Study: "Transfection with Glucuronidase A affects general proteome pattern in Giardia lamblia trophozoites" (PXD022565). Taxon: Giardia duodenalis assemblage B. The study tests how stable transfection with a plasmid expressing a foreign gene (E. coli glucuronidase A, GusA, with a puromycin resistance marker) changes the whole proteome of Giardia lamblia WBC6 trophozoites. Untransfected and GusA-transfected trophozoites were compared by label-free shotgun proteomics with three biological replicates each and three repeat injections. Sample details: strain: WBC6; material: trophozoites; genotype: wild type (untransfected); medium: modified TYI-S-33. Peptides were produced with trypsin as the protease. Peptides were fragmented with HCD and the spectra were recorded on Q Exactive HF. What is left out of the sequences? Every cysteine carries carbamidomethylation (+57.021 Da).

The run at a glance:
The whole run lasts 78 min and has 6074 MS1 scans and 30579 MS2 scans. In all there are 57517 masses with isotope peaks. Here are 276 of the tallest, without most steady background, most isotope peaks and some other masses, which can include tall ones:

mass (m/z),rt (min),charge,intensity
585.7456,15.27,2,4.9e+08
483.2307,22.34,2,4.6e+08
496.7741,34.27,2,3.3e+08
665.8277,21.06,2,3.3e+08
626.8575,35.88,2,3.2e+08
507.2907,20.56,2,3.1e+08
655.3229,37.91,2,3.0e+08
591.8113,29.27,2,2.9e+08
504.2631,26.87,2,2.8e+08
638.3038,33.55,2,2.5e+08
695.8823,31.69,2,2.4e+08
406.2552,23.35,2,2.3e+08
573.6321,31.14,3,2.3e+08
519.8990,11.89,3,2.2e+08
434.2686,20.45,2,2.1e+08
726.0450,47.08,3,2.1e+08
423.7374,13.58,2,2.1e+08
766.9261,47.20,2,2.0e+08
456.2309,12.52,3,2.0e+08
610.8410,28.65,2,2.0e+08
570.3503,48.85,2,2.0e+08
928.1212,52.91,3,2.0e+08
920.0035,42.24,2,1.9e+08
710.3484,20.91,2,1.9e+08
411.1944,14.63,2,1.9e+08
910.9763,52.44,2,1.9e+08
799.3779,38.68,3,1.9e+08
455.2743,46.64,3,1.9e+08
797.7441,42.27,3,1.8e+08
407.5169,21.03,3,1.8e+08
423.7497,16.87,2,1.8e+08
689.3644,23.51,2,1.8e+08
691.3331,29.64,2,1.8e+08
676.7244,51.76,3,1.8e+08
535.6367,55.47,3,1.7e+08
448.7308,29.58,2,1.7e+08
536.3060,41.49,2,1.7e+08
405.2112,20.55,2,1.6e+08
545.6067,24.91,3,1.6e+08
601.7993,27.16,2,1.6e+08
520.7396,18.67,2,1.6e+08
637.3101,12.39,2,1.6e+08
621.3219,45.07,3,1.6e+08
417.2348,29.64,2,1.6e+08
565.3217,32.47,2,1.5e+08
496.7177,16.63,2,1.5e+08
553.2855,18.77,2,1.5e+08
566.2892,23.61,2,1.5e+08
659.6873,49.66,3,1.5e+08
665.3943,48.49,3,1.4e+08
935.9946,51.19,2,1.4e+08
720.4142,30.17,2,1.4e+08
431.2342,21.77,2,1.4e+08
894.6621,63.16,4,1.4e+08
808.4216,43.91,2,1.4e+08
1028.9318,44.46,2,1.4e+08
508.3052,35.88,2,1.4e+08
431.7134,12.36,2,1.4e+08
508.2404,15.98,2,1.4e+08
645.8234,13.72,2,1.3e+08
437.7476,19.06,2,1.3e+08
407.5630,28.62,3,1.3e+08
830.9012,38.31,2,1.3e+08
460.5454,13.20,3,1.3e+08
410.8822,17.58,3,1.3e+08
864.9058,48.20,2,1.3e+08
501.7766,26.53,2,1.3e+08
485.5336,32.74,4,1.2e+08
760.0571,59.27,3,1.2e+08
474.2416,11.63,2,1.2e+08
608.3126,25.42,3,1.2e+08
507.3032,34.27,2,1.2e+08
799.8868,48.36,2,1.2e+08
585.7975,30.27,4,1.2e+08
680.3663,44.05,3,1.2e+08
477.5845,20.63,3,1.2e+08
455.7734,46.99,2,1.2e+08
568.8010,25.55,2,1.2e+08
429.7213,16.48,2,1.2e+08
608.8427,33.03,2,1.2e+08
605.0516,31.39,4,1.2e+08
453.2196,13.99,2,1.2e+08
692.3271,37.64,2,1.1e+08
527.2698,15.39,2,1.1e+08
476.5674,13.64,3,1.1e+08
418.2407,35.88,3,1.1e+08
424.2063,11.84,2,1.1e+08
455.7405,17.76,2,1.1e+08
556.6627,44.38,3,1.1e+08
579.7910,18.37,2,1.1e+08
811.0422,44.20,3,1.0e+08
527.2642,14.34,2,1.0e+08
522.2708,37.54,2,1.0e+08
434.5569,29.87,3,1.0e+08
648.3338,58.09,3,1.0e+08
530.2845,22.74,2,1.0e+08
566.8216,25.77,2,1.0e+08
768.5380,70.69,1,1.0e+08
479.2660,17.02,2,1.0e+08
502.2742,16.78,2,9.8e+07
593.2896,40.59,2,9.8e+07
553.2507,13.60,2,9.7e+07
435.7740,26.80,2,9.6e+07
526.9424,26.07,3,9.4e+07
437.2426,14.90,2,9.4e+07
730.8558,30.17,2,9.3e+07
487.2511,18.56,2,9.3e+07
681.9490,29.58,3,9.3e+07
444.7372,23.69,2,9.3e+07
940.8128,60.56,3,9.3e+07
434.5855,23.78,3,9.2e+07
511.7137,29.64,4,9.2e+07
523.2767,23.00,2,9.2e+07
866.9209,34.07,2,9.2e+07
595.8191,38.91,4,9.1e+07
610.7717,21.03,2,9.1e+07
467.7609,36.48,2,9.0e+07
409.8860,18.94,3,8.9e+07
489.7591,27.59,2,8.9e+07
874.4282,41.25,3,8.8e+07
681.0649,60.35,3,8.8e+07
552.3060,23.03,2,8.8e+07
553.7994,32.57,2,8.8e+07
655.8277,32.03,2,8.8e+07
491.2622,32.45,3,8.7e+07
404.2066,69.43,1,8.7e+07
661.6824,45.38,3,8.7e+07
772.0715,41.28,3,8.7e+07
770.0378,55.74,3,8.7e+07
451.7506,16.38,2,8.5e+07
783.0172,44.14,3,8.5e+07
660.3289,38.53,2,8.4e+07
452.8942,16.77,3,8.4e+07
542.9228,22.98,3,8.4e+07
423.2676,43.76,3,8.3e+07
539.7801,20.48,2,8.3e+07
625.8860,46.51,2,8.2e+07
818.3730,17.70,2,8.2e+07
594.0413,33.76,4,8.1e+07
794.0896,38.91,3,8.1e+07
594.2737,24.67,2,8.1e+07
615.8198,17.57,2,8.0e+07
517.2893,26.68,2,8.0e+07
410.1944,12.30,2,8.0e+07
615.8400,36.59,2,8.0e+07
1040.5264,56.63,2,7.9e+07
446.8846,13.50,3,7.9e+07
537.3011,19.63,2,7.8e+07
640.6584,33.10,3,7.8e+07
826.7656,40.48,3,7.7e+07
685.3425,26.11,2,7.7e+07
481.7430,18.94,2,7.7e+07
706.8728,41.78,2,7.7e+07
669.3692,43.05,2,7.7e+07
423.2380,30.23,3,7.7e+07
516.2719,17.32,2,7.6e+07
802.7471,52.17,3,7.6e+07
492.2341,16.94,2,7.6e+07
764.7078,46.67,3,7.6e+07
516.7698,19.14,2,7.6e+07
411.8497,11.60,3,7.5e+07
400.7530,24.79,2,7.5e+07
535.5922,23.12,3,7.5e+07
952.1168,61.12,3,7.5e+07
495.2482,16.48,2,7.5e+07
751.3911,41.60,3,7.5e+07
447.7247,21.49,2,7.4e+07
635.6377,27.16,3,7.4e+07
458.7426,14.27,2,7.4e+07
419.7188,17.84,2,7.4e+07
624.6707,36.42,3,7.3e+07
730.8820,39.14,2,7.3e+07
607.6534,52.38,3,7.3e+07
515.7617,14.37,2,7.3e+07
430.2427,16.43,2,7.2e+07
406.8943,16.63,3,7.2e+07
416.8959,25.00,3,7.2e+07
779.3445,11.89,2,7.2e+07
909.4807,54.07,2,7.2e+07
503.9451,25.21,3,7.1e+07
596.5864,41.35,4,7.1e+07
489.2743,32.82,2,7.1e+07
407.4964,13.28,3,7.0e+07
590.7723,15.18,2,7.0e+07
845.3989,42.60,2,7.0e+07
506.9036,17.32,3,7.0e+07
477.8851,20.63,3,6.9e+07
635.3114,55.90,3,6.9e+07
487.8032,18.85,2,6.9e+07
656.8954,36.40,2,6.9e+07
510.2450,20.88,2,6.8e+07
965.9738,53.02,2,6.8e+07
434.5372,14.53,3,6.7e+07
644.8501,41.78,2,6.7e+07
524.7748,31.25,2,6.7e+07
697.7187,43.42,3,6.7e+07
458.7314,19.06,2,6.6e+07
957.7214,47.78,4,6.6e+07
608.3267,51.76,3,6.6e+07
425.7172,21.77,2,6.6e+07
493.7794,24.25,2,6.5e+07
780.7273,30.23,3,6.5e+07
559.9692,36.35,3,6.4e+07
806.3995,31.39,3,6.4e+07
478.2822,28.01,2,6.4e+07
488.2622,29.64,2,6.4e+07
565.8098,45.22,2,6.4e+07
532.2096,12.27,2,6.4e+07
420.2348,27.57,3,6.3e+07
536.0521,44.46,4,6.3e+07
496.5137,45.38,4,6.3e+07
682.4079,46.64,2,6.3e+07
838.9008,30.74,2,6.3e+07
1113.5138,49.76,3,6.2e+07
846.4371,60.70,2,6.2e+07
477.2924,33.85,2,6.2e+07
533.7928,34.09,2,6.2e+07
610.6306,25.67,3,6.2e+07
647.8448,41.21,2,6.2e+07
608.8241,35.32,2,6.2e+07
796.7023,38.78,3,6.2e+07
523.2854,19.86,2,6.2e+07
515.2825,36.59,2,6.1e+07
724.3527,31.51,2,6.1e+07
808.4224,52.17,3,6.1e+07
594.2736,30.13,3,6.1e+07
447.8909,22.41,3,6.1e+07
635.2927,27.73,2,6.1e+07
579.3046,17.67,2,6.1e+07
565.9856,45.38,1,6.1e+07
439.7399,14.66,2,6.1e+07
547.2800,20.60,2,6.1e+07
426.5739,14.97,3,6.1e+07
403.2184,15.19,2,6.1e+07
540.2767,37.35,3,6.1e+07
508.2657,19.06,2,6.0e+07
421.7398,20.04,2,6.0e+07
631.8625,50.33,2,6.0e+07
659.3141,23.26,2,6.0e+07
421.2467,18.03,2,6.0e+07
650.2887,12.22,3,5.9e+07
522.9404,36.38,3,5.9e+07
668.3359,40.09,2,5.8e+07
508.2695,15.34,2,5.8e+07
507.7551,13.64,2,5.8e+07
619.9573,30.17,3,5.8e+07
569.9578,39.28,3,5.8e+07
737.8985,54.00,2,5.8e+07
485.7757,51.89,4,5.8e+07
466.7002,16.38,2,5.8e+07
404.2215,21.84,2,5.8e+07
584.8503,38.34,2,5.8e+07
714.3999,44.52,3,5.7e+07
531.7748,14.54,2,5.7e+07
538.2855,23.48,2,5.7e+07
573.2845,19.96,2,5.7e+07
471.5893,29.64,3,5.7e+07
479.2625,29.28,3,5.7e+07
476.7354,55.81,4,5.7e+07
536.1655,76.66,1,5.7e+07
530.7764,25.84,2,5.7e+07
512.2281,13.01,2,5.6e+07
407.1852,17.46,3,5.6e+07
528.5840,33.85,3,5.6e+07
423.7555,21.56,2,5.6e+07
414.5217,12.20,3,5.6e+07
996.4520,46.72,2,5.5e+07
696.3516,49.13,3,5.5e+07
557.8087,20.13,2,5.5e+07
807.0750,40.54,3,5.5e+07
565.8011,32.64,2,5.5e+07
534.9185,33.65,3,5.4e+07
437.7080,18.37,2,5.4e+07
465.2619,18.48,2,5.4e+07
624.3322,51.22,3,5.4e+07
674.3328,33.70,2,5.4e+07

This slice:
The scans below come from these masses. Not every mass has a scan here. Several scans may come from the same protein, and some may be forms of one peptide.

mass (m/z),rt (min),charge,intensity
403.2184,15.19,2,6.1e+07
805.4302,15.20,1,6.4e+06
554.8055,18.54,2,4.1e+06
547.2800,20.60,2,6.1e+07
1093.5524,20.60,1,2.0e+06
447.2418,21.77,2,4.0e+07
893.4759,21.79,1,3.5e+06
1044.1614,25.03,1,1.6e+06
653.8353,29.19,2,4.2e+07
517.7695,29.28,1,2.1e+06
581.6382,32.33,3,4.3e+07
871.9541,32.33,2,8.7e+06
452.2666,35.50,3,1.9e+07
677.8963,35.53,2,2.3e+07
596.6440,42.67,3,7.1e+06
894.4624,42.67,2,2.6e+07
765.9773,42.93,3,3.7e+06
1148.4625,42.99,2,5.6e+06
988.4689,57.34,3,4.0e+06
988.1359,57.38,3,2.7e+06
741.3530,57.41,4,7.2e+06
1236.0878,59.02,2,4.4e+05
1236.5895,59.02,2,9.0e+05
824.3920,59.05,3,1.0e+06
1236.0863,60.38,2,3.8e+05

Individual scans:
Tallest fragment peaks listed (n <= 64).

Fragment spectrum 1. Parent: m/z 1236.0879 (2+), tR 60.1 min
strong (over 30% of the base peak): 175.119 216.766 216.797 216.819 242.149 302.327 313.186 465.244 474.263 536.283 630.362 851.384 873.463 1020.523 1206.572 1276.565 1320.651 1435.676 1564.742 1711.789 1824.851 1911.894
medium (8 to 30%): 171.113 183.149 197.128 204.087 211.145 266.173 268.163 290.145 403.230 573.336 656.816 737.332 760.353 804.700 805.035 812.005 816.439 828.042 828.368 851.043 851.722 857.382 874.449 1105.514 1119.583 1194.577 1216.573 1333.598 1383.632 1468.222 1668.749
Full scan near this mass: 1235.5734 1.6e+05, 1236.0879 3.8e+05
Best candidate: GIAACSSLFEDNSVFGWGVALDR
Estimated confidence: 99%
Protein: pyruvate dehydrogenase (NADP(+)) (QR46_1528, A0A132NWP1)
Fragment assignments: 175.12 (y1+ +R); 290.15 (y2+ +D); 403.23 (y3+ +L); 474.26 (y4+ +A); 573.34 (y5+ +V); 630.36 (y6+ +G); 816.44 (y7+ +W); 873.46 (y8+ +G); 1020.52 (y9+ +F); 1119.58 (y10+ +V); 1320.65 (y12+ +NS); 1435.68 (y13+ +D); 1564.74 (y14+ +E); 1711.79 (y15+ +F); 1911.89 (y17+ +SL); 171.11 (b2+ +GI); 242.15 (b3+ +A); 313.19 (b4+ +A); 760.35 (b8+)

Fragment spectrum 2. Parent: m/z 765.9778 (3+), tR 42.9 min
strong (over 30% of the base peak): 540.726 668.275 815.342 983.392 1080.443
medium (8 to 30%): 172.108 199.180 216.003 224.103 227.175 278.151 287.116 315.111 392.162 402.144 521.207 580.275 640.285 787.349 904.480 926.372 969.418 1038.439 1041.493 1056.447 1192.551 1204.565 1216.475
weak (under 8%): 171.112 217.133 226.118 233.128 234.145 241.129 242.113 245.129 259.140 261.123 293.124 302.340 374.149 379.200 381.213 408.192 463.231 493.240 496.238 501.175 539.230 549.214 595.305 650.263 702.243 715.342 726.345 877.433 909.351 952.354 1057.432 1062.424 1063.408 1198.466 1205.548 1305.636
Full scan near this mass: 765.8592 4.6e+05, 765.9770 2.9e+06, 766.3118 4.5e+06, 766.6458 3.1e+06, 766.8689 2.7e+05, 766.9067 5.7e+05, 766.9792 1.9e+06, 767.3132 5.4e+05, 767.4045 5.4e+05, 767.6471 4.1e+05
Best candidate: FPYMEFPGSCPGCGESNTMK
Estimated confidence: 95%
Protein: pyruvate dehydrogenase (NADP(+)) (QR46_1528, A0A132NWP1)
Fragment assignments: 278.15 (y2+ +MK); 379.20 (y3+ +T); 493.24 (y4+ +N); 580.28 (y5+ +S); 926.37 (y8+ +CGE); 983.39 (y9+ +G); 1080.44 (y10+ +P); 540.73 (y10++); 245.13 (b2+ +FP); 408.19 (b3+ +Y); 539.23 (b4+ +M); 668.28 (b5+ +E); 815.34 (b6+ +F); 969.42 (b8+ +PG); 1056.45 (b9+ +S); 1216.48 (b10+ +C); 261.12 (y2-NH3+); 909.35 (y8-NH3+); 1062.42 (y10-H2O+); 1063.41 (y10-NH3+); 650.26 (b5-H2O+); 1038.44 (b9-H2O+); 1198.47 (b10-H2O+); 217.13 (a2+); 787.35 (a6+); 224.10 (int PGS-H2O); 242.11 (int PGS); 315.11 (int CPG); 392.16 (int PYM); 402.14 (int PGSC); 501.18 (int PGCGE); 521.21 (int PYME)

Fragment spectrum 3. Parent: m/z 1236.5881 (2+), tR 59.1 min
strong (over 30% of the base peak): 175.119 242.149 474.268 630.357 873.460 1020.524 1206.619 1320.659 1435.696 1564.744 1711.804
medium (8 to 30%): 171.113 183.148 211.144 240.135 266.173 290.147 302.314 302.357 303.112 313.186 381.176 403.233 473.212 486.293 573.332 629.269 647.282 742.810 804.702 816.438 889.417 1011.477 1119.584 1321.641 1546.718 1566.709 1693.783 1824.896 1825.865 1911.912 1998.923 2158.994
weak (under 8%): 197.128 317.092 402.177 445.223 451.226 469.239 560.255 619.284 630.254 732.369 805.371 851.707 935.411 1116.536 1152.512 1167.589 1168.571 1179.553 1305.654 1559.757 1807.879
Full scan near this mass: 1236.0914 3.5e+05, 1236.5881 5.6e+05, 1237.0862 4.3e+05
Best candidate: GIAACSSLFEDNSVFGWGVALDR selected as M+1
Estimated confidence: 99%
Protein: pyruvate dehydrogenase (NADP(+)) (QR46_1528, A0A132NWP1)
Fragment assignments: 175.12 (y1+ +R); 290.15 (y2+ +D); 403.23 (y3+ +L); 474.27 (y4+ +A); 573.33 (y5+ +V); 630.36 (y6+ +G); 816.44 (y7+ +W); 873.46 (y8+ +G); 1020.52 (y9+ +F); 1119.58 (y10+ +V); 1206.62 (y11+ +S); 1320.66 (y12+ +N); 1435.70 (y13+ +D); 1564.74 (y14+ +E); 1711.80 (y15+ +F); 1824.90 (y16+ +L); 1911.91 (y17+ +S); 2158.99 (y19+ +CS); 171.11 (b2+ +GI); 242.15 (b3+ +A); 313.19 (b4+ +A); 473.21 (b5+ +C); 560.26 (b6+ +S); 647.28 (b7+ +S); 1546.72 (y14-H2O+); 1693.78 (y15-H2O+); 1807.88 (y16-NH3+); 629.27 (b7-H2O+); 889.42 (b9-H2O+); 445.22 (a5+); 619.28 (a7+); 303.11 (int AAC)

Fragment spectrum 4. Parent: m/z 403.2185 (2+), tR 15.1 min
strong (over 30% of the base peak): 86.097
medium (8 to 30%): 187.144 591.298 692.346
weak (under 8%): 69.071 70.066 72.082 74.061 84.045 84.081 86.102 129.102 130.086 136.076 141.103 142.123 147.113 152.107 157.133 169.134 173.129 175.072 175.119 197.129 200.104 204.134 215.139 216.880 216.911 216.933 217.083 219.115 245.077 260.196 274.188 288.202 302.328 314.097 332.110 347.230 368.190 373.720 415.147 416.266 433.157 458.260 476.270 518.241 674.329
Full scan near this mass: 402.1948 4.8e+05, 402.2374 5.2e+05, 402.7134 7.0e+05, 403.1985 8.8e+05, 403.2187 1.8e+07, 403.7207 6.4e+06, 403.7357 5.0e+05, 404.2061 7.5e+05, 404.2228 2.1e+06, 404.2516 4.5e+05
Best candidate: ITDESLK
Estimated confidence: 99%
Protein: pyruvate dehydrogenase (NADP(+)) (QR46_1528, A0A132NWP1)
Fragment assignments: 147.11 (y1+ +K); 260.20 (y2+ +L); 347.23 (y3+ +S); 476.27 (y4+ +E); 591.30 (y5+ +D); 692.35 (y6+ +T); 215.14 (b2+ +IT); 129.10 (y1-H2O+); 130.09 (y1-NH3+); 458.26 (y4-H2O+); 674.33 (y6-H2O+); 197.13 (b2-H2O+); 187.14 (a2+); 217.08 (int TD); 245.08 (int DE); 314.10 (int DES-H2O); 332.11 (int DES); 433.16 (int TDES); 74.06 (immonium T); 84.05 (immonium E-H2O); 84.08 (immonium K-NH3); 86.10 (immonium L/I)

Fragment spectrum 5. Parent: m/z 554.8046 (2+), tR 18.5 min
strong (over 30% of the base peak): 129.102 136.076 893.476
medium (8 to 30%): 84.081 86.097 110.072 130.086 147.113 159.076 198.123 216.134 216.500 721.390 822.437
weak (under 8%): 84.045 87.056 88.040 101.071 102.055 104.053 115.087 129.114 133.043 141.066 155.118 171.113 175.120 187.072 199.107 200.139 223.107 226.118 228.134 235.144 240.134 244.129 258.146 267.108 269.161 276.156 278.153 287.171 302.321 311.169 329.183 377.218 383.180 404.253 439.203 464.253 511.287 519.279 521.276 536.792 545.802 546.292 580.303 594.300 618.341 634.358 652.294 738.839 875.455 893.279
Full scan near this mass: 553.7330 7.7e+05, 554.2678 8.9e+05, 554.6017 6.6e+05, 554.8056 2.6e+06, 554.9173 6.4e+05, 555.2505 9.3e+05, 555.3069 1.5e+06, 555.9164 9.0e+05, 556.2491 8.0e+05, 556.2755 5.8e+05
Best candidate: SKATSIGSVMK
Estimated confidence: 99%
Protein: pyruvate dehydrogenase (NADP(+)) (QR46_1528, A0A132NWP1)
Fragment assignments: 147.11 (y1+ +K); 278.15 (y2+ +M); 377.22 (y3+ +V); 464.25 (y4+ +S); 521.28 (y5+ +G); 634.36 (y6+ +I); 721.39 (y7+ +S); 822.44 (y8+ +T); 893.48 (y9+ +A); 511.29 (y10++ +K); 216.13 (b2+ +SK); 287.17 (b3+ +A); 129.10 (y1-H2O+); 130.09 (y1-NH3+); 198.12 (b2-H2O+); 199.11 (b2-NH3+); 269.16 (b3-H2O+); 545.80 (prec-H2O++); 546.29 (prec-NH3++); 226.12 (int GSV-H2O); 240.13 (int SIG-H2O); 244.13 (int GSV); 258.15 (int SIG); 84.08 (immonium K-NH3); 86.10 (immonium L/I); 104.05 (immonium M)

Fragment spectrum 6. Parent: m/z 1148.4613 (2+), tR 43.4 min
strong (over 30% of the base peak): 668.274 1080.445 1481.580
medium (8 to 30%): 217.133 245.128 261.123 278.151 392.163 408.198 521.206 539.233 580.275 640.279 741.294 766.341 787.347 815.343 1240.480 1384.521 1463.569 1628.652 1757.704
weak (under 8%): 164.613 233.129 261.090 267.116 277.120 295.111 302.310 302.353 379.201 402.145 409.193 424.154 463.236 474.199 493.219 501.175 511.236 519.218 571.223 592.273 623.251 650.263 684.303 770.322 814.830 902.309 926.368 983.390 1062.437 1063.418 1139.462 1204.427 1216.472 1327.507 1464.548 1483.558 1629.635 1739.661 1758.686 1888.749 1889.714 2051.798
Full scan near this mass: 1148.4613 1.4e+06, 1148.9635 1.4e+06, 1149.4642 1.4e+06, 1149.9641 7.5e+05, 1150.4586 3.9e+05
Same neutral mass as scan 2, at another charge. The peaks in common include scan 2's b6+, b10+, y2+, y3+, y5+, y8+, y9+ and y10+.
Best candidate: FPYMEFPGSCPGCGESNTMK
Estimated confidence: 99%
Protein: pyruvate dehydrogenase (NADP(+)) (QR46_1528, A0A132NWP1)
Fragment assignments: 278.15 (y2+ +MK); 379.20 (y3+ +T); 580.28 (y5+ +SN); 766.34 (y7+ +GE); 926.37 (y8+ +C); 983.39 (y9+ +G); 1080.45 (y10+ +P); 1240.48 (y11+ +C); 1327.51 (y12+ +S); 1384.52 (y13+ +G); 1481.58 (y14+ +P); 741.29 (y14++); 1628.65 (y15+ +F); 814.83 (y15++); 1757.70 (y16+ +E); 1888.75 (y17+ +M); 2051.80 (y18+ +Y); 245.13 (b2+ +FP); 539.23 (b4+ +YM); 668.27 (b5+ +E); 815.34 (b6+ +F); 1216.47 (b10+); 261.12 (y2-NH3+); 1062.44 (y10-H2O+); 1063.42 (y10-NH3+); 1463.57 (y14-H2O+); 1464.55 (y14-NH3+); 650.26 (b5-H2O+); 217.13 (a2+); 511.24 (a4+); 640.28 (a5+); 787.35 (a6+); 1139.46 (prec-H2O++); 261.09 (int ME); 267.12 (int YM-CO); 277.12 (int EF); 295.11 (int YM); 392.16 (int PYM); 402.15 (int PGSC); 424.15 (int YME); 501.18 (int PGCGE); 521.21 (int PYME); 571.22 (int YMEF)

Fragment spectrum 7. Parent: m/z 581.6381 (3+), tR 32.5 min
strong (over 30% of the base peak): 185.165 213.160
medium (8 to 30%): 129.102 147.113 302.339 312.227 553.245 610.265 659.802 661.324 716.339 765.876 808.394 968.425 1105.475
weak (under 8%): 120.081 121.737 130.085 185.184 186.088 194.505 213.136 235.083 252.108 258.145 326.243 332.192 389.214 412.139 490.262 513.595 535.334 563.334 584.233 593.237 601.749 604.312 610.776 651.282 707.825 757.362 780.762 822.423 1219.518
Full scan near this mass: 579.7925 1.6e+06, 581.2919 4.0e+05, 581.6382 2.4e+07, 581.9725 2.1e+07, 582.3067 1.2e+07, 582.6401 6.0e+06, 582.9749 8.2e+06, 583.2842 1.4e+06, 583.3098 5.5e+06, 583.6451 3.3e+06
Best candidate: VLVLVNHCFGNTGGQK
Estimated confidence: 99%
Protein: pyruvate dehydrogenase (NADP(+)) (QR46_1528, A0A132NWP1)
Fragment assignments: 147.11 (y1+ +K); 332.19 (y3+ +GQ); 389.21 (y4+ +G); 490.26 (y5+ +T); 604.31 (y6+ +N); 661.32 (y7+ +G); 808.39 (y8+ +F); 968.43 (y9+ +C); 1105.48 (y10+ +H); 553.25 (y10++); 1219.52 (y11+ +N); 610.27 (y11++); 659.80 (y12++ +V); 716.34 (y13++ +L); 765.88 (y14++ +V); 822.42 (y15++ +L); 213.16 (b2+ +VL); 312.23 (b3+ +V); 129.10 (y1-H2O+); 130.09 (y1-NH3+); 258.15 (y2-NH3+); 601.75 (y11-NH3++); 651.28 (y12-NH3++); 707.83 (y13-NH3++); 757.36 (y14-NH3++); 185.17 (a2+); 186.09 (int GQ); 252.11 (int NH); 326.24 (int LVL); 412.14 (int NHC); 120.08 (immonium F)

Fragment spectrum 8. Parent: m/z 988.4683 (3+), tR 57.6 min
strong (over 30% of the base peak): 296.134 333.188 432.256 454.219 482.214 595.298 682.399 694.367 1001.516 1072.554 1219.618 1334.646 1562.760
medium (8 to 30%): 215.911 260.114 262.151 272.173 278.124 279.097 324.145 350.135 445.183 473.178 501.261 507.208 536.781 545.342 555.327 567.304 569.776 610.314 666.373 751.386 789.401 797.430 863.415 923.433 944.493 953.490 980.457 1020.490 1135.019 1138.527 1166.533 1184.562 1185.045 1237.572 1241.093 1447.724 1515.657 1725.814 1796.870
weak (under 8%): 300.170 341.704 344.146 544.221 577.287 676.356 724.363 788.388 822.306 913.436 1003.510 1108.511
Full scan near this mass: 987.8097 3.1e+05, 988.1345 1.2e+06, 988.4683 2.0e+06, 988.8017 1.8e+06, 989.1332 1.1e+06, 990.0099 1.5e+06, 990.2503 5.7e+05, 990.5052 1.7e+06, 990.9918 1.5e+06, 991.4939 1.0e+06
Best candidate: ASHWLVGGDGWAYDIDFAGFDHIVASR selected as M+1
Estimated confidence: 99%
Protein: pyruvate dehydrogenase (NADP(+)) (QR46_1528, A0A132NWP1)
Fragment assignments: 262.15 (y2+ +SR); 333.19 (y3+ +A); 432.26 (y4+ +V); 545.34 (y5+ +I); 682.40 (y6+ +H); 341.70 (y6++); 797.43 (y7+ +D); 944.49 (y8+ +F); 1001.52 (y9+ +G); 501.26 (y9++); 1072.55 (y10+ +A); 536.78 (y10++); 1219.62 (y11+ +F); 610.31 (y11++); 1334.65 (y12+ +D); 1447.72 (y13+ +I); 724.36 (y13++); 1562.76 (y14+ +D); 1725.81 (y15+ +Y); 863.42 (y15++); 1796.87 (y16+ +A); 1020.49 (y18++ +GW); 1135.02 (y21++ +GGD); 1184.56 (y22++ +V); 1241.09 (y23++ +L); 296.13 (b3+ +ASH); 482.21 (b4+ +W); 595.30 (b5+ +L); 694.37 (b6+ +V); 751.39 (b7+ +G); 923.43 (b9+ +GD); 980.46 (b10+ +G); 1166.53 (b11+ +W); 1237.57 (b12+ +A); 1515.66 (b14+ +YD); 278.12 (b3-H2O+); 577.29 (b5-H2O+); 676.36 (b6-H2O+); 454.22 (a4+); 567.30 (a5+); 666.37 (a6+); 279.10 (int YD); 300.17 (int WL); 324.15 (int HW); 344.15 (int DID); 350.14 (int AYD); 507.21 (int YDID)

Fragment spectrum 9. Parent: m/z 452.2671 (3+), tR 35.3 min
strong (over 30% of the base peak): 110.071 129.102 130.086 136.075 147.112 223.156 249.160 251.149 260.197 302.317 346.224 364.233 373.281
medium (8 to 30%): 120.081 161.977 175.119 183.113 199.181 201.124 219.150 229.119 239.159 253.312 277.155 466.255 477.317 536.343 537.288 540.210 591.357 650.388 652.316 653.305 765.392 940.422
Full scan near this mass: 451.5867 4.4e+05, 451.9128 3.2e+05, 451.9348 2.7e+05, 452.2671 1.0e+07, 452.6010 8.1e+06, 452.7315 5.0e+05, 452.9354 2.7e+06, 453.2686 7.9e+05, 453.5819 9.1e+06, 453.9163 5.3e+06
Best candidate: HILLNNNYLIK
Estimated confidence: 99%
Protein: pyruvate dehydrogenase (NADP(+)) (QR46_1528, A0A132NWP1)
Fragment assignments: 147.11 (y1+ +K); 260.20 (y2+ +I); 373.28 (y3+ +L); 536.34 (y4+ +Y); 650.39 (y5+ +N); 251.15 (b2+ +HI); 364.23 (b3+ +L); 477.32 (b4+ +L); 591.36 (b5+ +N); 129.10 (y1-H2O+); 130.09 (y1-NH3+); 346.22 (b3-H2O+); 223.16 (a2+); 249.16 (int YL-CO); 277.16 (int YL); 110.07 (immonium H); 136.08 (immonium Y)

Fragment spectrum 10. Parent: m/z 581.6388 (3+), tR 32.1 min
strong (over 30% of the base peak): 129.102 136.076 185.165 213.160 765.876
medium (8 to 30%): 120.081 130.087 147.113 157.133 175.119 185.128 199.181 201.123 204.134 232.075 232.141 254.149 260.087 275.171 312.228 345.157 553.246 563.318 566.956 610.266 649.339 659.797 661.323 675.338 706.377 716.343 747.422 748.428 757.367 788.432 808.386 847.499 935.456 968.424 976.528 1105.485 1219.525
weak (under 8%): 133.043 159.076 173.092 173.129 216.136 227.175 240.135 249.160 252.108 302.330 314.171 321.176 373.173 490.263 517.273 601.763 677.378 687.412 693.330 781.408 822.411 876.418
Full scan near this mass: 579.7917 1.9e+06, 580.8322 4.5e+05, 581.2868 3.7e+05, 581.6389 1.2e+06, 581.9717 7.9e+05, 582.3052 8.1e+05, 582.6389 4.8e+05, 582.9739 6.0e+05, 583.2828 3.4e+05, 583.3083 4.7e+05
The same precursor as scan 7 and at about the same time. Recurring here: scan 7's y10+, y10++, y11+, y11++, y12++, y13++, y14++ and y15++.
Best candidate: VLVLVNHCFGNTGGQK
Estimated confidence: 99%
Protein: pyruvate dehydrogenase (NADP(+)) (QR46_1528, A0A132NWP1)
Fragment assignments: 147.11 (y1+ +K); 275.17 (y2+ +Q); 490.26 (y5+ +TGG); 661.32 (y7+ +GN); 808.39 (y8+ +F); 968.42 (y9+ +C); 1105.49 (y10+ +H); 553.25 (y10++); 1219.53 (y11+ +N); 610.27 (y11++); 659.80 (y12++ +V); 716.34 (y13++ +L); 765.88 (y14++ +V); 822.41 (y15++ +L); 213.16 (b2+ +VL); 312.23 (b3+ +V); 129.10 (y1-H2O+); 130.09 (y1-NH3+); 757.37 (y14-NH3++); 185.17 (a2+); 159.08 (int TG); 252.11 (int NH); 120.08 (immonium F); 133.04 (immonium C(cam))
Probably mixed in: SGDILSAGLDGR (2+), giving 175.12 (y1+); 232.14 (y2+); 260.09 (b3+); 373.17 (b4+); 517.27 (y5+); 675.34 (y7+)

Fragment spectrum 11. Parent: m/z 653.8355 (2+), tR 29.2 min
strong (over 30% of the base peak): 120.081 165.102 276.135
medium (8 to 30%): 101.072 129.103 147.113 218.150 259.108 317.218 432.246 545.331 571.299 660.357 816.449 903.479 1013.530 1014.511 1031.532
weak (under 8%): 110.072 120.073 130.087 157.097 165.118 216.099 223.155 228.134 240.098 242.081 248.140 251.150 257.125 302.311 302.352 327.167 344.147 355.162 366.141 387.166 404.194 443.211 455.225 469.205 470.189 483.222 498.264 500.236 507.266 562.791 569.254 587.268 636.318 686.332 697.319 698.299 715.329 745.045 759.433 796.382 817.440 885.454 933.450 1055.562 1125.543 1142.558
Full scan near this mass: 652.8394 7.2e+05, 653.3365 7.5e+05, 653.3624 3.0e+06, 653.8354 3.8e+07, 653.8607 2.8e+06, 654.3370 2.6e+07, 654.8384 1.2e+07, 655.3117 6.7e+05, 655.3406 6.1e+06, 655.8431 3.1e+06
Best candidate: FQQSGVDLDVAK
Estimated confidence: 99%
Protein: pyruvate dehydrogenase (NADP(+)) (QR46_1528, A0A132NWP1)
Fragment assignments: 147.11 (y1+ +K); 218.15 (y2+ +A); 317.22 (y3+ +V); 432.25 (y4+ +D); 545.33 (y5+ +L); 660.36 (y6+ +D); 759.43 (y7+ +V); 816.45 (y8+ +G); 903.48 (y9+ +S); 1031.53 (y10+ +Q); 276.14 (b2+ +FQ); 404.19 (b3+ +Q); 129.10 (y1-H2O+); 130.09 (y1-NH3+); 1013.53 (y10-H2O+); 1014.51 (y10-NH3+); 507.27 (y10-H2O++); 571.30 (y11-H2O++); 259.11 (b2-NH3+); 387.17 (b3-NH3+); 1142.56 (b11-H2O+); 248.14 (a2+); 157.10 (int GV); 216.10 (int QS); 257.13 (int QQ); 344.15 (int DLD); 443.21 (int VDLD); 101.07 (immonium Q); 120.08 (immonium F)

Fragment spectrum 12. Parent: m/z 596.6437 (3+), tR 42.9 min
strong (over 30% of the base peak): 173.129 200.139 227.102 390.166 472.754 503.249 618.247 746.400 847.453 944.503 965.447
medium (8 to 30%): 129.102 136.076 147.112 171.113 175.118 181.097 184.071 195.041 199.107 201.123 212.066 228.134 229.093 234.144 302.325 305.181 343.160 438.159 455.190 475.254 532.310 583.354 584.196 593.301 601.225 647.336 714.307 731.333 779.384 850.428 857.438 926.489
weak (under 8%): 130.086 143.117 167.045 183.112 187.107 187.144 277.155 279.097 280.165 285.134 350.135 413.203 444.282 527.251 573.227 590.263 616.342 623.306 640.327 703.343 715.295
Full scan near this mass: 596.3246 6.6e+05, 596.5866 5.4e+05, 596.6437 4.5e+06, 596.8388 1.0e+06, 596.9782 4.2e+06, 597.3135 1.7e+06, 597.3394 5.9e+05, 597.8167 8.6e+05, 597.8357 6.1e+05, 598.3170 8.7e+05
Best candidate: NNPEYIIPTVDNLASK
Estimated confidence: 99%
Protein: pyruvate dehydrogenase (NADP(+)) (QR46_1528, A0A132NWP1)
Fragment assignments: 147.11 (y1+ +K); 234.14 (y2+ +S); 305.18 (y3+ +A); 532.31 (y5+ +NL); 647.34 (y6+ +D); 746.40 (y7+ +V); 847.45 (y8+ +T); 944.50 (y9+ +P); 472.75 (y9++); 229.09 (b2+ +NN); 455.19 (b4+ +PE); 618.25 (b5+ +Y); 731.33 (b6+ +I); 129.10 (y1-H2O+); 130.09 (y1-NH3+); 201.12 (y4-NH3++); 926.49 (y9-H2O+); 212.07 (b2-NH3+); 438.16 (b4-NH3+); 601.23 (b5-NH3+); 714.31 (b6-NH3+); 703.34 (a6+); 171.11 (int PT-CO); 181.10 (int PT-H2O); 199.11 (int PT); 227.10 (int PE); 277.16 (int YI); 390.17 (int PEY); 413.20 (int PTVD); 503.25 (int PEYI); 640.33 (int PTVDNL); 136.08 (immonium Y)
Probably mixed in: NLDAWFEAAR (2+), giving 175.12 (y1+); 228.13 (b2+); 343.16 (b3+); 593.30 (y5+); 779.38 (y6+); 965.45 (y8+)

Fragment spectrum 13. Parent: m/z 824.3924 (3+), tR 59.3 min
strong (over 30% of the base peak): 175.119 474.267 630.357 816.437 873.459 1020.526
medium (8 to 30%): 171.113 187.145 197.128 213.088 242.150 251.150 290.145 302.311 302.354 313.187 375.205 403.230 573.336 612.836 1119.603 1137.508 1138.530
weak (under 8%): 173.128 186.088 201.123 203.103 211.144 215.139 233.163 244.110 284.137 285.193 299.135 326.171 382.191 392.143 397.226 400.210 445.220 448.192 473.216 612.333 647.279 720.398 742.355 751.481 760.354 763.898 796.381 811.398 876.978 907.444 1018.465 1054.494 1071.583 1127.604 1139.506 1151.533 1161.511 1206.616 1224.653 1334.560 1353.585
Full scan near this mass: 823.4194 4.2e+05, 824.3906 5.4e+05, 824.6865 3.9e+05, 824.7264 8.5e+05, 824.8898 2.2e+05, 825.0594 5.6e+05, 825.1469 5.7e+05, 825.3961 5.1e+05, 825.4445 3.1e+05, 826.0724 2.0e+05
Same neutral mass as scan 1, in a different charge state. Shared peaks include that scan's y3+, y4+, y5+, y6+, y7+, y8+, y9+ and y10+.
Best candidate: GIAACSSLFEDNSVFGWGVALDR
Estimated confidence: 99%
Protein: pyruvate dehydrogenase (NADP(+)) (QR46_1528, A0A132NWP1)
Fragment assignments: 175.12 (y1+ +R); 290.15 (y2+ +D); 403.23 (y3+ +L); 474.27 (y4+ +A); 573.34 (y5+ +V); 630.36 (y6+ +G); 816.44 (y7+ +W); 873.46 (y8+ +G); 1020.53 (y9+ +F); 1119.60 (y10+ +V); 1206.62 (y11+ +S); 171.11 (b2+ +GI); 242.15 (b3+ +A); 313.19 (b4+ +A); 473.22 (b5+ +C); 647.28 (b7+ +SS); 400.21 (y7-NH3++); 742.36 (b8-H2O+); 1018.47 (b10-H2O+); 1334.56 (b13-H2O+); 285.19 (a4+); 445.22 (a5+); 173.13 (int SL-CO); 201.12 (int SL); 244.11 (int GW); 392.14 (int FED)

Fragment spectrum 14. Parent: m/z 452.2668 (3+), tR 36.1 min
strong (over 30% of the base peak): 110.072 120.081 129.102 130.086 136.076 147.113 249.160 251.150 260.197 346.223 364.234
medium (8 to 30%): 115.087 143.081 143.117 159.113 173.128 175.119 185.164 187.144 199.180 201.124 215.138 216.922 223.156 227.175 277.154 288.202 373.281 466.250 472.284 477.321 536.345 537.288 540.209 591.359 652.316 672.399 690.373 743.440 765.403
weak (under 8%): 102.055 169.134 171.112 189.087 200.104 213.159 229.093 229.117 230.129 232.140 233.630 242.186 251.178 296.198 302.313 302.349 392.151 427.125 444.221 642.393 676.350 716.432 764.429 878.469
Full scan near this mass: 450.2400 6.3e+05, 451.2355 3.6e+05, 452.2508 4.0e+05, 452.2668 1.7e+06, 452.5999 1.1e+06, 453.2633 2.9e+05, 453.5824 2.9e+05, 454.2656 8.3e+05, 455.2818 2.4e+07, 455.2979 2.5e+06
Same precursor as scan 9. The peaks in common include that scan's b2+, b3+, b4+, b5+, y1+, y2+, y3+ and y4+.
Best candidate: HILLNNNYLIK
Estimated confidence: 99%
Protein: pyruvate dehydrogenase (NADP(+)) (QR46_1528, A0A132NWP1)
Fragment assignments: 147.11 (y1+ +K); 260.20 (y2+ +I); 373.28 (y3+ +L); 187.14 (y3++); 536.35 (y4+ +Y); 764.43 (y6+ +NN); 878.47 (y7+ +N); 251.15 (b2+ +HI); 364.23 (b3+ +L); 477.32 (b4+ +L); 591.36 (b5+ +N); 129.10 (y1-H2O+); 130.09 (y1-NH3+); 242.19 (y2-H2O+); 346.22 (b3-H2O+); 223.16 (a2+); 199.18 (int IL-CO); 227.18 (int IL); 229.09 (int NN); 249.16 (int YL-CO); 277.15 (int YL); 110.07 (immonium H); 136.08 (immonium Y)

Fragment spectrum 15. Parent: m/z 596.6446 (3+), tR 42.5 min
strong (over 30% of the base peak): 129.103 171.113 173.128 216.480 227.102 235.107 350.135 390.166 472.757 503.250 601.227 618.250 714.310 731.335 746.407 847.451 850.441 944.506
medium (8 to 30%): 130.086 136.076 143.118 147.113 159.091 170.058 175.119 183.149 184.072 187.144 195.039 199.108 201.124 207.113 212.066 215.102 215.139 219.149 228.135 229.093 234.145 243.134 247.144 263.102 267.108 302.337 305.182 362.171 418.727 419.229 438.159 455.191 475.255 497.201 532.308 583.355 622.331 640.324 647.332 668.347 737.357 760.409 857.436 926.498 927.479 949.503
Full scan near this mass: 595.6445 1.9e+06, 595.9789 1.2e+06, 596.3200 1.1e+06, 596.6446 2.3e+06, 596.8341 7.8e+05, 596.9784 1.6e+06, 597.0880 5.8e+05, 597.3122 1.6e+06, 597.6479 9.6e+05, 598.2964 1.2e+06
The same precursor as scan 12 and at about the same time. The peaks in common include scan 12's y2+, y3+, y5+, y6+, y7+, y8+, y9+ and y9++.
Best candidate: NNPEYIIPTVDNLASK
Estimated confidence: 99%
Protein: pyruvate dehydrogenase (NADP(+)) (QR46_1528, A0A132NWP1)
Fragment assignments: 147.11 (y1+ +K); 234.15 (y2+ +S); 305.18 (y3+ +A); 532.31 (y5+ +NL); 647.33 (y6+ +D); 746.41 (y7+ +V); 847.45 (y8+ +T); 944.51 (y9+ +P); 472.76 (y9++); 229.09 (b2+ +NN); 455.19 (b4+ +PE); 618.25 (b5+ +Y); 731.34 (b6+ +I); 129.10 (y1-H2O+); 130.09 (y1-NH3+); 201.12 (y4-NH3++); 926.50 (y9-H2O+); 927.48 (y9-NH3+); 212.07 (b2-NH3+); 438.16 (b4-NH3+); 601.23 (b5-NH3+); 714.31 (b6-NH3+); 171.11 (int PT-CO); 199.11 (int PT); 215.10 (int VD); 227.10 (int PE); 228.14 (int NL); 390.17 (int PEY); 503.25 (int PEYI); 136.08 (immonium Y)

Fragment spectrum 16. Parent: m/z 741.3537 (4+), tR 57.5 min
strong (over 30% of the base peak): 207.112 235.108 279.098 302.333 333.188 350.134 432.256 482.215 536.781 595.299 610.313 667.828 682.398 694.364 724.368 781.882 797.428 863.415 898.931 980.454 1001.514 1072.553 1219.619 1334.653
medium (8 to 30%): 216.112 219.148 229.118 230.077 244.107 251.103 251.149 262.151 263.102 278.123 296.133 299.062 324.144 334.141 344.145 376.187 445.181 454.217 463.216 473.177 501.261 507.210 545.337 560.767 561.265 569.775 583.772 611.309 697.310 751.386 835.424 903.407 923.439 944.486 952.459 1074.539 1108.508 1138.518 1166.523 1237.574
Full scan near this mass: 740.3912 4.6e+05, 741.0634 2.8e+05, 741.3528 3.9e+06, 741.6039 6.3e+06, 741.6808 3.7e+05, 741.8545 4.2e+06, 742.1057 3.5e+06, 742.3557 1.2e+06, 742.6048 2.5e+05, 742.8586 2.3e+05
Best candidate: ASHWLVGGDGWAYDIDFAGFDHIVASR
Estimated confidence: 99%
Protein: pyruvate dehydrogenase (NADP(+)) (QR46_1528, A0A132NWP1)
Fragment assignments: 262.15 (y2+ +SR); 333.19 (y3+ +A); 432.26 (y4+ +V); 545.34 (y5+ +I); 682.40 (y6+ +H); 797.43 (y7+ +D); 944.49 (y8+ +F); 1001.51 (y9+ +G); 501.26 (y9++); 1072.55 (y10+ +A); 536.78 (y10++); 1219.62 (y11+ +F); 610.31 (y11++); 1334.65 (y12+ +D); 667.83 (y12++); 724.37 (y13++ +I); 781.88 (y14++ +D); 863.42 (y15++ +Y); 898.93 (y16++ +A); 296.13 (b3+ +ASH); 482.22 (b4+ +W); 595.30 (b5+ +L); 694.36 (b6+ +V); 751.39 (b7+ +G); 923.44 (b9+ +GD); 980.45 (b10+ +G); 583.77 (b11++ +W); 1237.57 (b12+ +A); 278.12 (b3-H2O+); 454.22 (a4+); 952.46 (a10+); 207.11 (int AY-CO); 216.11 (int GW-CO); 229.12 (int DI); 230.08 (int GGD); 235.11 (int AY); 244.11 (int GW); 251.10 (int YD-CO); 251.15 (int HI); 263.10 (int DF); 279.10 (int YD); 324.14 (int HW); 334.14 (int DFA); 344.15 (int DID); 350.13 (int AYD); 376.19 (int IDF); 463.22 (int AYDI); 507.21 (int YDID)

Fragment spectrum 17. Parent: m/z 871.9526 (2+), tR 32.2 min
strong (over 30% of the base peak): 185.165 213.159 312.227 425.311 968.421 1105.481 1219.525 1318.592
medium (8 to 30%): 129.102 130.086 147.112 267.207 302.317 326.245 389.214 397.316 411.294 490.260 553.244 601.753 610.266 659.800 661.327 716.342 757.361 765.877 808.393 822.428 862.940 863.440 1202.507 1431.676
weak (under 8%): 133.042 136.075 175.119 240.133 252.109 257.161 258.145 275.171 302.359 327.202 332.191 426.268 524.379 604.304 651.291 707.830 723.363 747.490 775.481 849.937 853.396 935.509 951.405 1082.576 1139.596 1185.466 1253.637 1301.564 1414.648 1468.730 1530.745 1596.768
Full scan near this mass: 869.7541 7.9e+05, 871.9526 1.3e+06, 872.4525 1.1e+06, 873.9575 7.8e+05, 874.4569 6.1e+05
Same neutral mass as scan 7, in a different charge state and at about the same time. Shared peaks include that scan's y9+, y10+, y10++, y11+, y11++, y12++, y13++ and y14++.
Best candidate: VLVLVNHCFGNTGGQK
Estimated confidence: 99%
Protein: pyruvate dehydrogenase (NADP(+)) (QR46_1528, A0A132NWP1)
Fragment assignments: 147.11 (y1+ +K); 275.17 (y2+ +Q); 332.19 (y3+ +G); 389.21 (y4+ +G); 490.26 (y5+ +T); 604.30 (y6+ +N); 661.33 (y7+ +G); 808.39 (y8+ +F); 968.42 (y9+ +C); 1105.48 (y10+ +H); 553.24 (y10++); 1219.53 (y11+ +N); 610.27 (y11++); 1318.59 (y12+ +V); 659.80 (y12++); 1431.68 (y13+ +L); 716.34 (y13++); 1530.75 (y14+ +V); 765.88 (y14++); 213.16 (b2+ +VL); 312.23 (b3+ +V); 425.31 (b4+ +L); 524.38 (b5+ +V); 775.48 (b7+ +NH); 935.51 (b8+ +C); 1082.58 (b9+ +F); 1139.60 (b10+ +G); 1253.64 (b11+ +N); 1468.73 (b14+ +TGG); 129.10 (y1-H2O+); 130.09 (y1-NH3+); 257.16 (y2-H2O+); 258.15 (y2-NH3+); 951.41 (y9-NH3+); 1202.51 (y11-NH3+); 601.75 (y11-NH3++); 1301.56 (y12-NH3+); 651.29 (y12-NH3++); 1414.65 (y13-NH3+); 707.83 (y13-NH3++); 757.36 (y14-NH3++); 185.17 (a2+); 397.32 (a4+); 747.49 (a7+); 862.94 (prec-H2O++); 863.44 (prec-NH3++); 252.11 (int NH); 326.25 (int LVL); 327.20 (int LVN); 426.27 (int VLVN); 133.04 (immonium C(cam))

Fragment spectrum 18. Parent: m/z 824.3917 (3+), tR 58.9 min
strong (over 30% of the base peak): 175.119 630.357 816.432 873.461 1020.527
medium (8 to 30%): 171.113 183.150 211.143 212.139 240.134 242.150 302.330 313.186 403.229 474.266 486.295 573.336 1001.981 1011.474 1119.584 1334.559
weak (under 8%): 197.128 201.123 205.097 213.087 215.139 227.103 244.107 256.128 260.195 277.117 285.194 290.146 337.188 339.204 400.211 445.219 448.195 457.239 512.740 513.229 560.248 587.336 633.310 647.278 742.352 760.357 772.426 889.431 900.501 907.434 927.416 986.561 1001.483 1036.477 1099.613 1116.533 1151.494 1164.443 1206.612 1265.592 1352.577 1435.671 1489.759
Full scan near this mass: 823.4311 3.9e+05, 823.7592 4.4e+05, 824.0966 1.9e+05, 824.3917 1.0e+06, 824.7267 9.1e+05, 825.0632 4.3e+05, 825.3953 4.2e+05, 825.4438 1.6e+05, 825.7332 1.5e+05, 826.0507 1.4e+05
Same precursor as scan 13 and at about the same time. Recurring here: scan 13's y4+, y5+, y6+, y7+, y8+, y9+, y10+ and y11+.
Best candidate: GIAACSSLFEDNSVFGWGVALDR
Estimated confidence: 99%
Protein: pyruvate dehydrogenase (NADP(+)) (QR46_1528, A0A132NWP1)
Fragment assignments: 175.12 (y1+ +R); 290.15 (y2+ +D); 403.23 (y3+ +L); 474.27 (y4+ +A); 573.34 (y5+ +V); 630.36 (y6+ +G); 816.43 (y7+ +W); 873.46 (y8+ +G); 1020.53 (y9+ +F); 1119.58 (y10+ +V); 1206.61 (y11+ +S); 171.11 (b2+ +GI); 242.15 (b3+ +A); 313.19 (b4+ +A); 560.25 (b6+ +CS); 647.28 (b7+ +S); 760.36 (b8+ +L); 907.43 (b9+ +F); 1036.48 (b10+ +E); 1151.49 (b11+ +D); 1352.58 (b13+ +NS); 457.24 (y4-NH3+); 400.21 (y7-NH3++); 742.35 (b8-H2O+); 889.43 (b9-H2O+); 1334.56 (b13-H2O+); 285.19 (a4+); 201.12 (int SL); 205.10 (int FG); 244.11 (int GW); 277.12 (int FE); 448.20 (int FGWG)

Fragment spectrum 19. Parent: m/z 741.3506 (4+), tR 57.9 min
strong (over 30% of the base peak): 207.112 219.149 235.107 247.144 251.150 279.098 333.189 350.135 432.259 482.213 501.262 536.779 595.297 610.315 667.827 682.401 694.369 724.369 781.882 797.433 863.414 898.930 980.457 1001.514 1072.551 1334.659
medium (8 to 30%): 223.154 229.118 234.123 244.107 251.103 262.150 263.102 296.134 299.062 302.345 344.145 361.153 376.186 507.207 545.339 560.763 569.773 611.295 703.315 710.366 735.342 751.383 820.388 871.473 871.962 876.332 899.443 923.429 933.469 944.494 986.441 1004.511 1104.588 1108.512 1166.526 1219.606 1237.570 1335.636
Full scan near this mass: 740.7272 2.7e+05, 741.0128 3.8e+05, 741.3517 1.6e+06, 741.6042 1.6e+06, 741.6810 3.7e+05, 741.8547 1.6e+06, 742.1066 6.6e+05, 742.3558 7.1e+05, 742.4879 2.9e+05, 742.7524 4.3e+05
The same precursor as scan 16 and at about the same time. Recurring here: that scan's y11+, y11++, y12+, y12++, y13++, y14++, y15++ and y16++.
Best candidate: ASHWLVGGDGWAYDIDFAGFDHIVASR
Estimated confidence: 99%
Protein: pyruvate dehydrogenase (NADP(+)) (QR46_1528, A0A132NWP1)
Fragment assignments: 262.15 (y2+ +SR); 333.19 (y3+ +A); 432.26 (y4+ +V); 545.34 (y5+ +I); 682.40 (y6+ +H); 797.43 (y7+ +D); 944.49 (y8+ +F); 1001.51 (y9+ +G); 501.26 (y9++); 1072.55 (y10+ +A); 536.78 (y10++); 1219.61 (y11+ +F); 610.32 (y11++); 1334.66 (y12+ +D); 667.83 (y12++); 724.37 (y13++ +I); 781.88 (y14++ +D); 863.41 (y15++ +Y); 898.93 (y16++ +A); 296.13 (b3+ +ASH); 482.21 (b4+ +W); 595.30 (b5+ +L); 694.37 (b6+ +V); 751.38 (b7+ +G); 923.43 (b9+ +GD); 980.46 (b10+ +G); 1166.53 (b11+ +W); 1237.57 (b12+ +A); 207.11 (int AY-CO); 223.15 (int HI-CO); 229.12 (int DI); 235.11 (int AY); 244.11 (int GW); 251.10 (int YD-CO); 251.15 (int HI); 263.10 (int DF); 279.10 (int YD); 344.15 (int DID); 350.14 (int AYD); 376.19 (int IDF); 507.21 (int YDID)

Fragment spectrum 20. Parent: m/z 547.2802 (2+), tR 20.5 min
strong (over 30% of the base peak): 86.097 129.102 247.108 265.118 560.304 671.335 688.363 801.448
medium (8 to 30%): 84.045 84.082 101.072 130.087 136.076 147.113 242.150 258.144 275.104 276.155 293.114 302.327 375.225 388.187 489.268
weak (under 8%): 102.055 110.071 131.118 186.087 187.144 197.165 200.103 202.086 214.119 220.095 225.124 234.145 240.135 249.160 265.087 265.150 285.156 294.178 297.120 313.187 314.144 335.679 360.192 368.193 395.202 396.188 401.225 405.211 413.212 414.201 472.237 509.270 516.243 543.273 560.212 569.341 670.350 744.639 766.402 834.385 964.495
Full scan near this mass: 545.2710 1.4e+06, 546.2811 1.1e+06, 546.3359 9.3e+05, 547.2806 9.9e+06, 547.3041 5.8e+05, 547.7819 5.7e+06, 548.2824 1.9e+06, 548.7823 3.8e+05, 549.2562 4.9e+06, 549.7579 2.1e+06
Best candidate: EYLQANVEK
Estimated confidence: 99%
Protein: pyruvate dehydrogenase (NADP(+)) (QR46_1528, A0A132NWP1)
Fragment assignments: 147.11 (y1+ +K); 276.16 (y2+ +E); 375.23 (y3+ +V); 489.27 (y4+ +N); 560.30 (y5+ +A); 688.36 (y6+ +Q); 801.45 (y7+ +L); 401.23 (y7++); 293.11 (b2+ +EY); 129.10 (y1-H2O+); 130.09 (y1-NH3+); 258.14 (y2-H2O+); 472.24 (y4-NH3+); 543.27 (y5-NH3+); 670.35 (y6-H2O+); 671.34 (y6-NH3+); 335.68 (y6-H2O++); 275.10 (b2-H2O+); 388.19 (b3-H2O+); 516.24 (b4-H2O+); 102.06 (a1+); 265.12 (a2+); 186.09 (int AN); 200.10 (int QA); 214.12 (int NV); 242.15 (int LQ); 285.16 (int ANV); 313.19 (int LQA); 314.14 (int QAN); 405.21 (int YLQ); 413.21 (int QANV); 414.20 (int ANVE); 84.05 (immonium E-H2O); 84.08 (immonium K-NH3); 86.10 (immonium L/I); 101.07 (immonium Q); 136.08 (immonium Y)

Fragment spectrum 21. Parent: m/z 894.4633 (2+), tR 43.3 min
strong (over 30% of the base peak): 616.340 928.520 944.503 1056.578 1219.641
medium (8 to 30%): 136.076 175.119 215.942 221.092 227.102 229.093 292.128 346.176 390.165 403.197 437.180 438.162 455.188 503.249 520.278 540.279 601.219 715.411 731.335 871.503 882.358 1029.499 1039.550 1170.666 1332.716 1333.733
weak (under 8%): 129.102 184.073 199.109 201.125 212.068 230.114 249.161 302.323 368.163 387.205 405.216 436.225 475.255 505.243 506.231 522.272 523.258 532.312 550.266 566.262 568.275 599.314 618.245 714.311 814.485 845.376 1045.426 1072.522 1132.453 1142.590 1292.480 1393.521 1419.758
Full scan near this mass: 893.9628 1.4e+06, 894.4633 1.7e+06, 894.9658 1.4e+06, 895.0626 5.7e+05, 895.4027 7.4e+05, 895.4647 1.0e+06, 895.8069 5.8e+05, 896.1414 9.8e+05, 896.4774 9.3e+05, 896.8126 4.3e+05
Same neutral mass as scan 15, in a different charge state. Recurring here: that scan's b2+, b4+, b5+, b6+, y5+ and y9+.
Best candidate: NNPEYIIPTVDNLASK
Estimated confidence: 90%
Protein: pyruvate dehydrogenase (NADP(+)) (QR46_1528, A0A132NWP1)
Fragment assignments: 532.31 (y5+); 944.50 (y9+); 1170.67 (y11+ +II); 1333.73 (y12+ +Y); 229.09 (b2+ +NN); 455.19 (b4+ +PE); 618.25 (b5+ +Y); 731.34 (b6+ +I); 129.10 (y1-H2O+); 212.07 (b2-NH3+); 437.18 (b4-H2O+); 438.16 (b4-NH3+); 601.22 (b5-NH3+); 714.31 (b6-NH3+); 390.17 (int PEY); 503.25 (int PEYI); 136.08 (immonium Y)
Probably mixed in: YGFSLYQGGVVPGSTVR (2+), giving 175.12 (y1+); 221.09 (b2+); 368.16 (b3+); 568.28 (b5+); 616.34 (y6+); 715.41 (y7+); 871.50 (y9+); 928.52 (y10+); 1056.58 (y11+); 1219.64 (y12+); 1332.72 (y13+); 1419.76 (y14+)

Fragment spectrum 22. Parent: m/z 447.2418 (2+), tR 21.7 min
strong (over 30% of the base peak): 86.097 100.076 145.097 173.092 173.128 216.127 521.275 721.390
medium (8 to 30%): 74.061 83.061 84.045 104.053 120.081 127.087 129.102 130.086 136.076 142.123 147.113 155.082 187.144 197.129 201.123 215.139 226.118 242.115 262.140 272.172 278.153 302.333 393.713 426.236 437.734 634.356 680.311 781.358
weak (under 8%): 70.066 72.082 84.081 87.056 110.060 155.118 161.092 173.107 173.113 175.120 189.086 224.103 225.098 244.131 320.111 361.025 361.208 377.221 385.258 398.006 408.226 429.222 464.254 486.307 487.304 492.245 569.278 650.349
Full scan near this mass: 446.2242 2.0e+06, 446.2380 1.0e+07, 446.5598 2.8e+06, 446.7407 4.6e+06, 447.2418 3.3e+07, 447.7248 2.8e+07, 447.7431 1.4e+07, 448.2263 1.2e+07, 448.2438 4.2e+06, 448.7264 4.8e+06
Compared with scan 5, this peptide measures about 215.13 Da lighter. Recurring here: that scan's y1+, y2+, y3+, y4+, y5+, y6+ and y7+.
Best candidate: ATSIGSVMK
Estimated confidence: 99%
Protein: pyruvate dehydrogenase (NADP(+)) (QR46_1528, A0A132NWP1)
Fragment assignments: 147.11 (y1+ +K); 278.15 (y2+ +M); 377.22 (y3+ +V); 464.25 (y4+ +S); 521.28 (y5+ +G); 634.36 (y6+ +I); 721.39 (y7+ +S); 173.09 (b2+ +AT); 129.10 (y1-H2O+); 130.09 (y1-NH3+); 155.08 (b2-H2O+); 242.12 (b3-H2O+); 145.10 (a2+); 161.09 (int TS-CO); 173.13 (int SI-CO); 189.09 (int TS); 201.12 (int SI); 226.12 (int GSV-H2O); 244.13 (int GSV); 72.08 (immonium V); 74.06 (immonium T); 84.08 (immonium K-NH3); 86.10 (immonium L/I); 104.05 (immonium M)
Probably mixed in: ITGMMVDK (2+), giving 215.14 (b2+); 262.14 (y2+); 361.21 (y3+); 492.25 (y4+); 680.31 (y6+); 781.36 (y7+)

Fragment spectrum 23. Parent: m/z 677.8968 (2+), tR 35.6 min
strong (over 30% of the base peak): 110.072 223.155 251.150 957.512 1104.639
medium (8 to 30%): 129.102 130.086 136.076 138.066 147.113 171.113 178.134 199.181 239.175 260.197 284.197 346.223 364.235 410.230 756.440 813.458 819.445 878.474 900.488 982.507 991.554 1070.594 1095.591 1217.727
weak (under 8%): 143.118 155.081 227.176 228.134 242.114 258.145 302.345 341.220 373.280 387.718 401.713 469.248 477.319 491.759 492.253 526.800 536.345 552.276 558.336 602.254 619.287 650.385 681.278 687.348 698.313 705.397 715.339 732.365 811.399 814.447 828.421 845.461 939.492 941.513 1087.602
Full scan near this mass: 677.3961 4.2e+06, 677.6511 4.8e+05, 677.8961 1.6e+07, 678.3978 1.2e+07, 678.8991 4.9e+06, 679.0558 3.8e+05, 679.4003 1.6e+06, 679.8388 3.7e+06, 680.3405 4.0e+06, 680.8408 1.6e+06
The same neutral mass as scan 9, in a different charge state and at about the same time. Shared peaks include scan 9's b2+, b3+, b4+, y1+, y2+, y3+, y4+ and y5+.
Best candidate: HILLNNNYLIK
Estimated confidence: 99%
Protein: pyruvate dehydrogenase (NADP(+)) (QR46_1528, A0A132NWP1)
Fragment assignments: 147.11 (y1+ +K); 260.20 (y2+ +I); 373.28 (y3+ +L); 536.35 (y4+ +Y); 650.39 (y5+ +N); 878.47 (y7+ +NN); 991.55 (y8+ +L); 1104.64 (y9+ +L); 1217.73 (y10+ +I); 251.15 (b2+ +HI); 364.24 (b3+ +L); 477.32 (b4+ +L); 705.40 (b6+ +NN); 819.45 (b7+ +N); 410.23 (b7++); 982.51 (b8+ +Y); 491.76 (b8++); 1095.59 (b9+ +L); 129.10 (y1-H2O+); 130.09 (y1-NH3+); 1087.60 (y9-NH3+); 346.22 (b3-H2O+); 401.71 (b7-NH3++); 223.16 (a2+); 199.18 (int IL-CO); 227.18 (int IL); 228.13 (int LN); 341.22 (int LLN); 110.07 (immonium H); 136.08 (immonium Y)

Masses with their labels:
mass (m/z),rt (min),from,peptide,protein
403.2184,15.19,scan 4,ITDESLK,pyruvate dehydrogenase (NADP(+)) (A0A132NWP1)
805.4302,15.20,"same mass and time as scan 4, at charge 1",ITDESLK,pyruvate dehydrogenase (NADP(+)) (A0A132NWP1)
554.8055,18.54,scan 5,SKATSIGSVMK,pyruvate dehydrogenase (NADP(+)) (A0A132NWP1)
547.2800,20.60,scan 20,EYLQANVEK,pyruvate dehydrogenase (NADP(+)) (A0A132NWP1)
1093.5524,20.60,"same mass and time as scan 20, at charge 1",EYLQANVEK,pyruvate dehydrogenase (NADP(+)) (A0A132NWP1)
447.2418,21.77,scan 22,ATSIGSVMK,pyruvate dehydrogenase (NADP(+)) (A0A132NWP1)
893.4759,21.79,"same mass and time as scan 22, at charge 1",ATSIGSVMK,pyruvate dehydrogenase (NADP(+)) (A0A132NWP1)
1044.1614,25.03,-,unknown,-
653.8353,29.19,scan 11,FQQSGVDLDVAK,pyruvate dehydrogenase (NADP(+)) (A0A132NWP1)
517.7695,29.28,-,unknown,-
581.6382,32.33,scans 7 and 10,VLVLVNHCFGNTGGQK,pyruvate dehydrogenase (NADP(+)) (A0A132NWP1)
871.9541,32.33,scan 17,VLVLVNHCFGNTGGQK,pyruvate dehydrogenase (NADP(+)) (A0A132NWP1)
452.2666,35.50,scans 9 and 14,HILLNNNYLIK,pyruvate dehydrogenase (NADP(+)) (A0A132NWP1)
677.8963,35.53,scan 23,HILLNNNYLIK,pyruvate dehydrogenase (NADP(+)) (A0A132NWP1)
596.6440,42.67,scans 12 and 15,NNPEYIIPTVDNLASK,pyruvate dehydrogenase (NADP(+)) (A0A132NWP1)
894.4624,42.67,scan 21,NNPEYIIPTVDNLASK,pyruvate dehydrogenase (NADP(+)) (A0A132NWP1)
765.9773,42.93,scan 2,FPYMEFPGSCPGCGESNTMK,pyruvate dehydrogenase (NADP(+)) (A0A132NWP1)
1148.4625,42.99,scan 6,FPYMEFPGSCPGCGESNTMK,pyruvate dehydrogenase (NADP(+)) (A0A132NWP1)
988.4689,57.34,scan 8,ASHWLVGGDGWAYDIDFAGFDHIVASR selected as M+1,pyruvate dehydrogenase (NADP(+)) (A0A132NWP1)
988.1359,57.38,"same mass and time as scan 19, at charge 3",ASHWLVGGDGWAYDIDFAGFDHIVASR,pyruvate dehydrogenase (NADP(+)) (A0A132NWP1)
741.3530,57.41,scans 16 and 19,ASHWLVGGDGWAYDIDFAGFDHIVASR,pyruvate dehydrogenase (NADP(+)) (A0A132NWP1)
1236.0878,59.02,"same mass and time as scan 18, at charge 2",GIAACSSLFEDNSVFGWGVALDR,pyruvate dehydrogenase (NADP(+)) (A0A132NWP1)
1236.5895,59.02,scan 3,GIAACSSLFEDNSVFGWGVALDR selected as M+1,pyruvate dehydrogenase (NADP(+)) (A0A132NWP1)
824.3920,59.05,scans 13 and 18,GIAACSSLFEDNSVFGWGVALDR,pyruvate dehydrogenase (NADP(+)) (A0A132NWP1)
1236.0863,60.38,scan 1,GIAACSSLFEDNSVFGWGVALDR,pyruvate dehydrogenase (NADP(+)) (A0A132NWP1)

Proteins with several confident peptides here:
- Scans 1, 2, 3, 4, 5, 6, 7, 8, 9, 10, 11, 12, 13, 14, 15, 16, 17, 18, 19, 20, 21, 22 and 23: 11 peptides of pyruvate dehydrogenase (NADP(+)) (QR46_1528, A0A132NWP1). These scans cover residues 848-867, 906-928, 937-952, 991-1056 and 1061-1087 of its 1253 residues.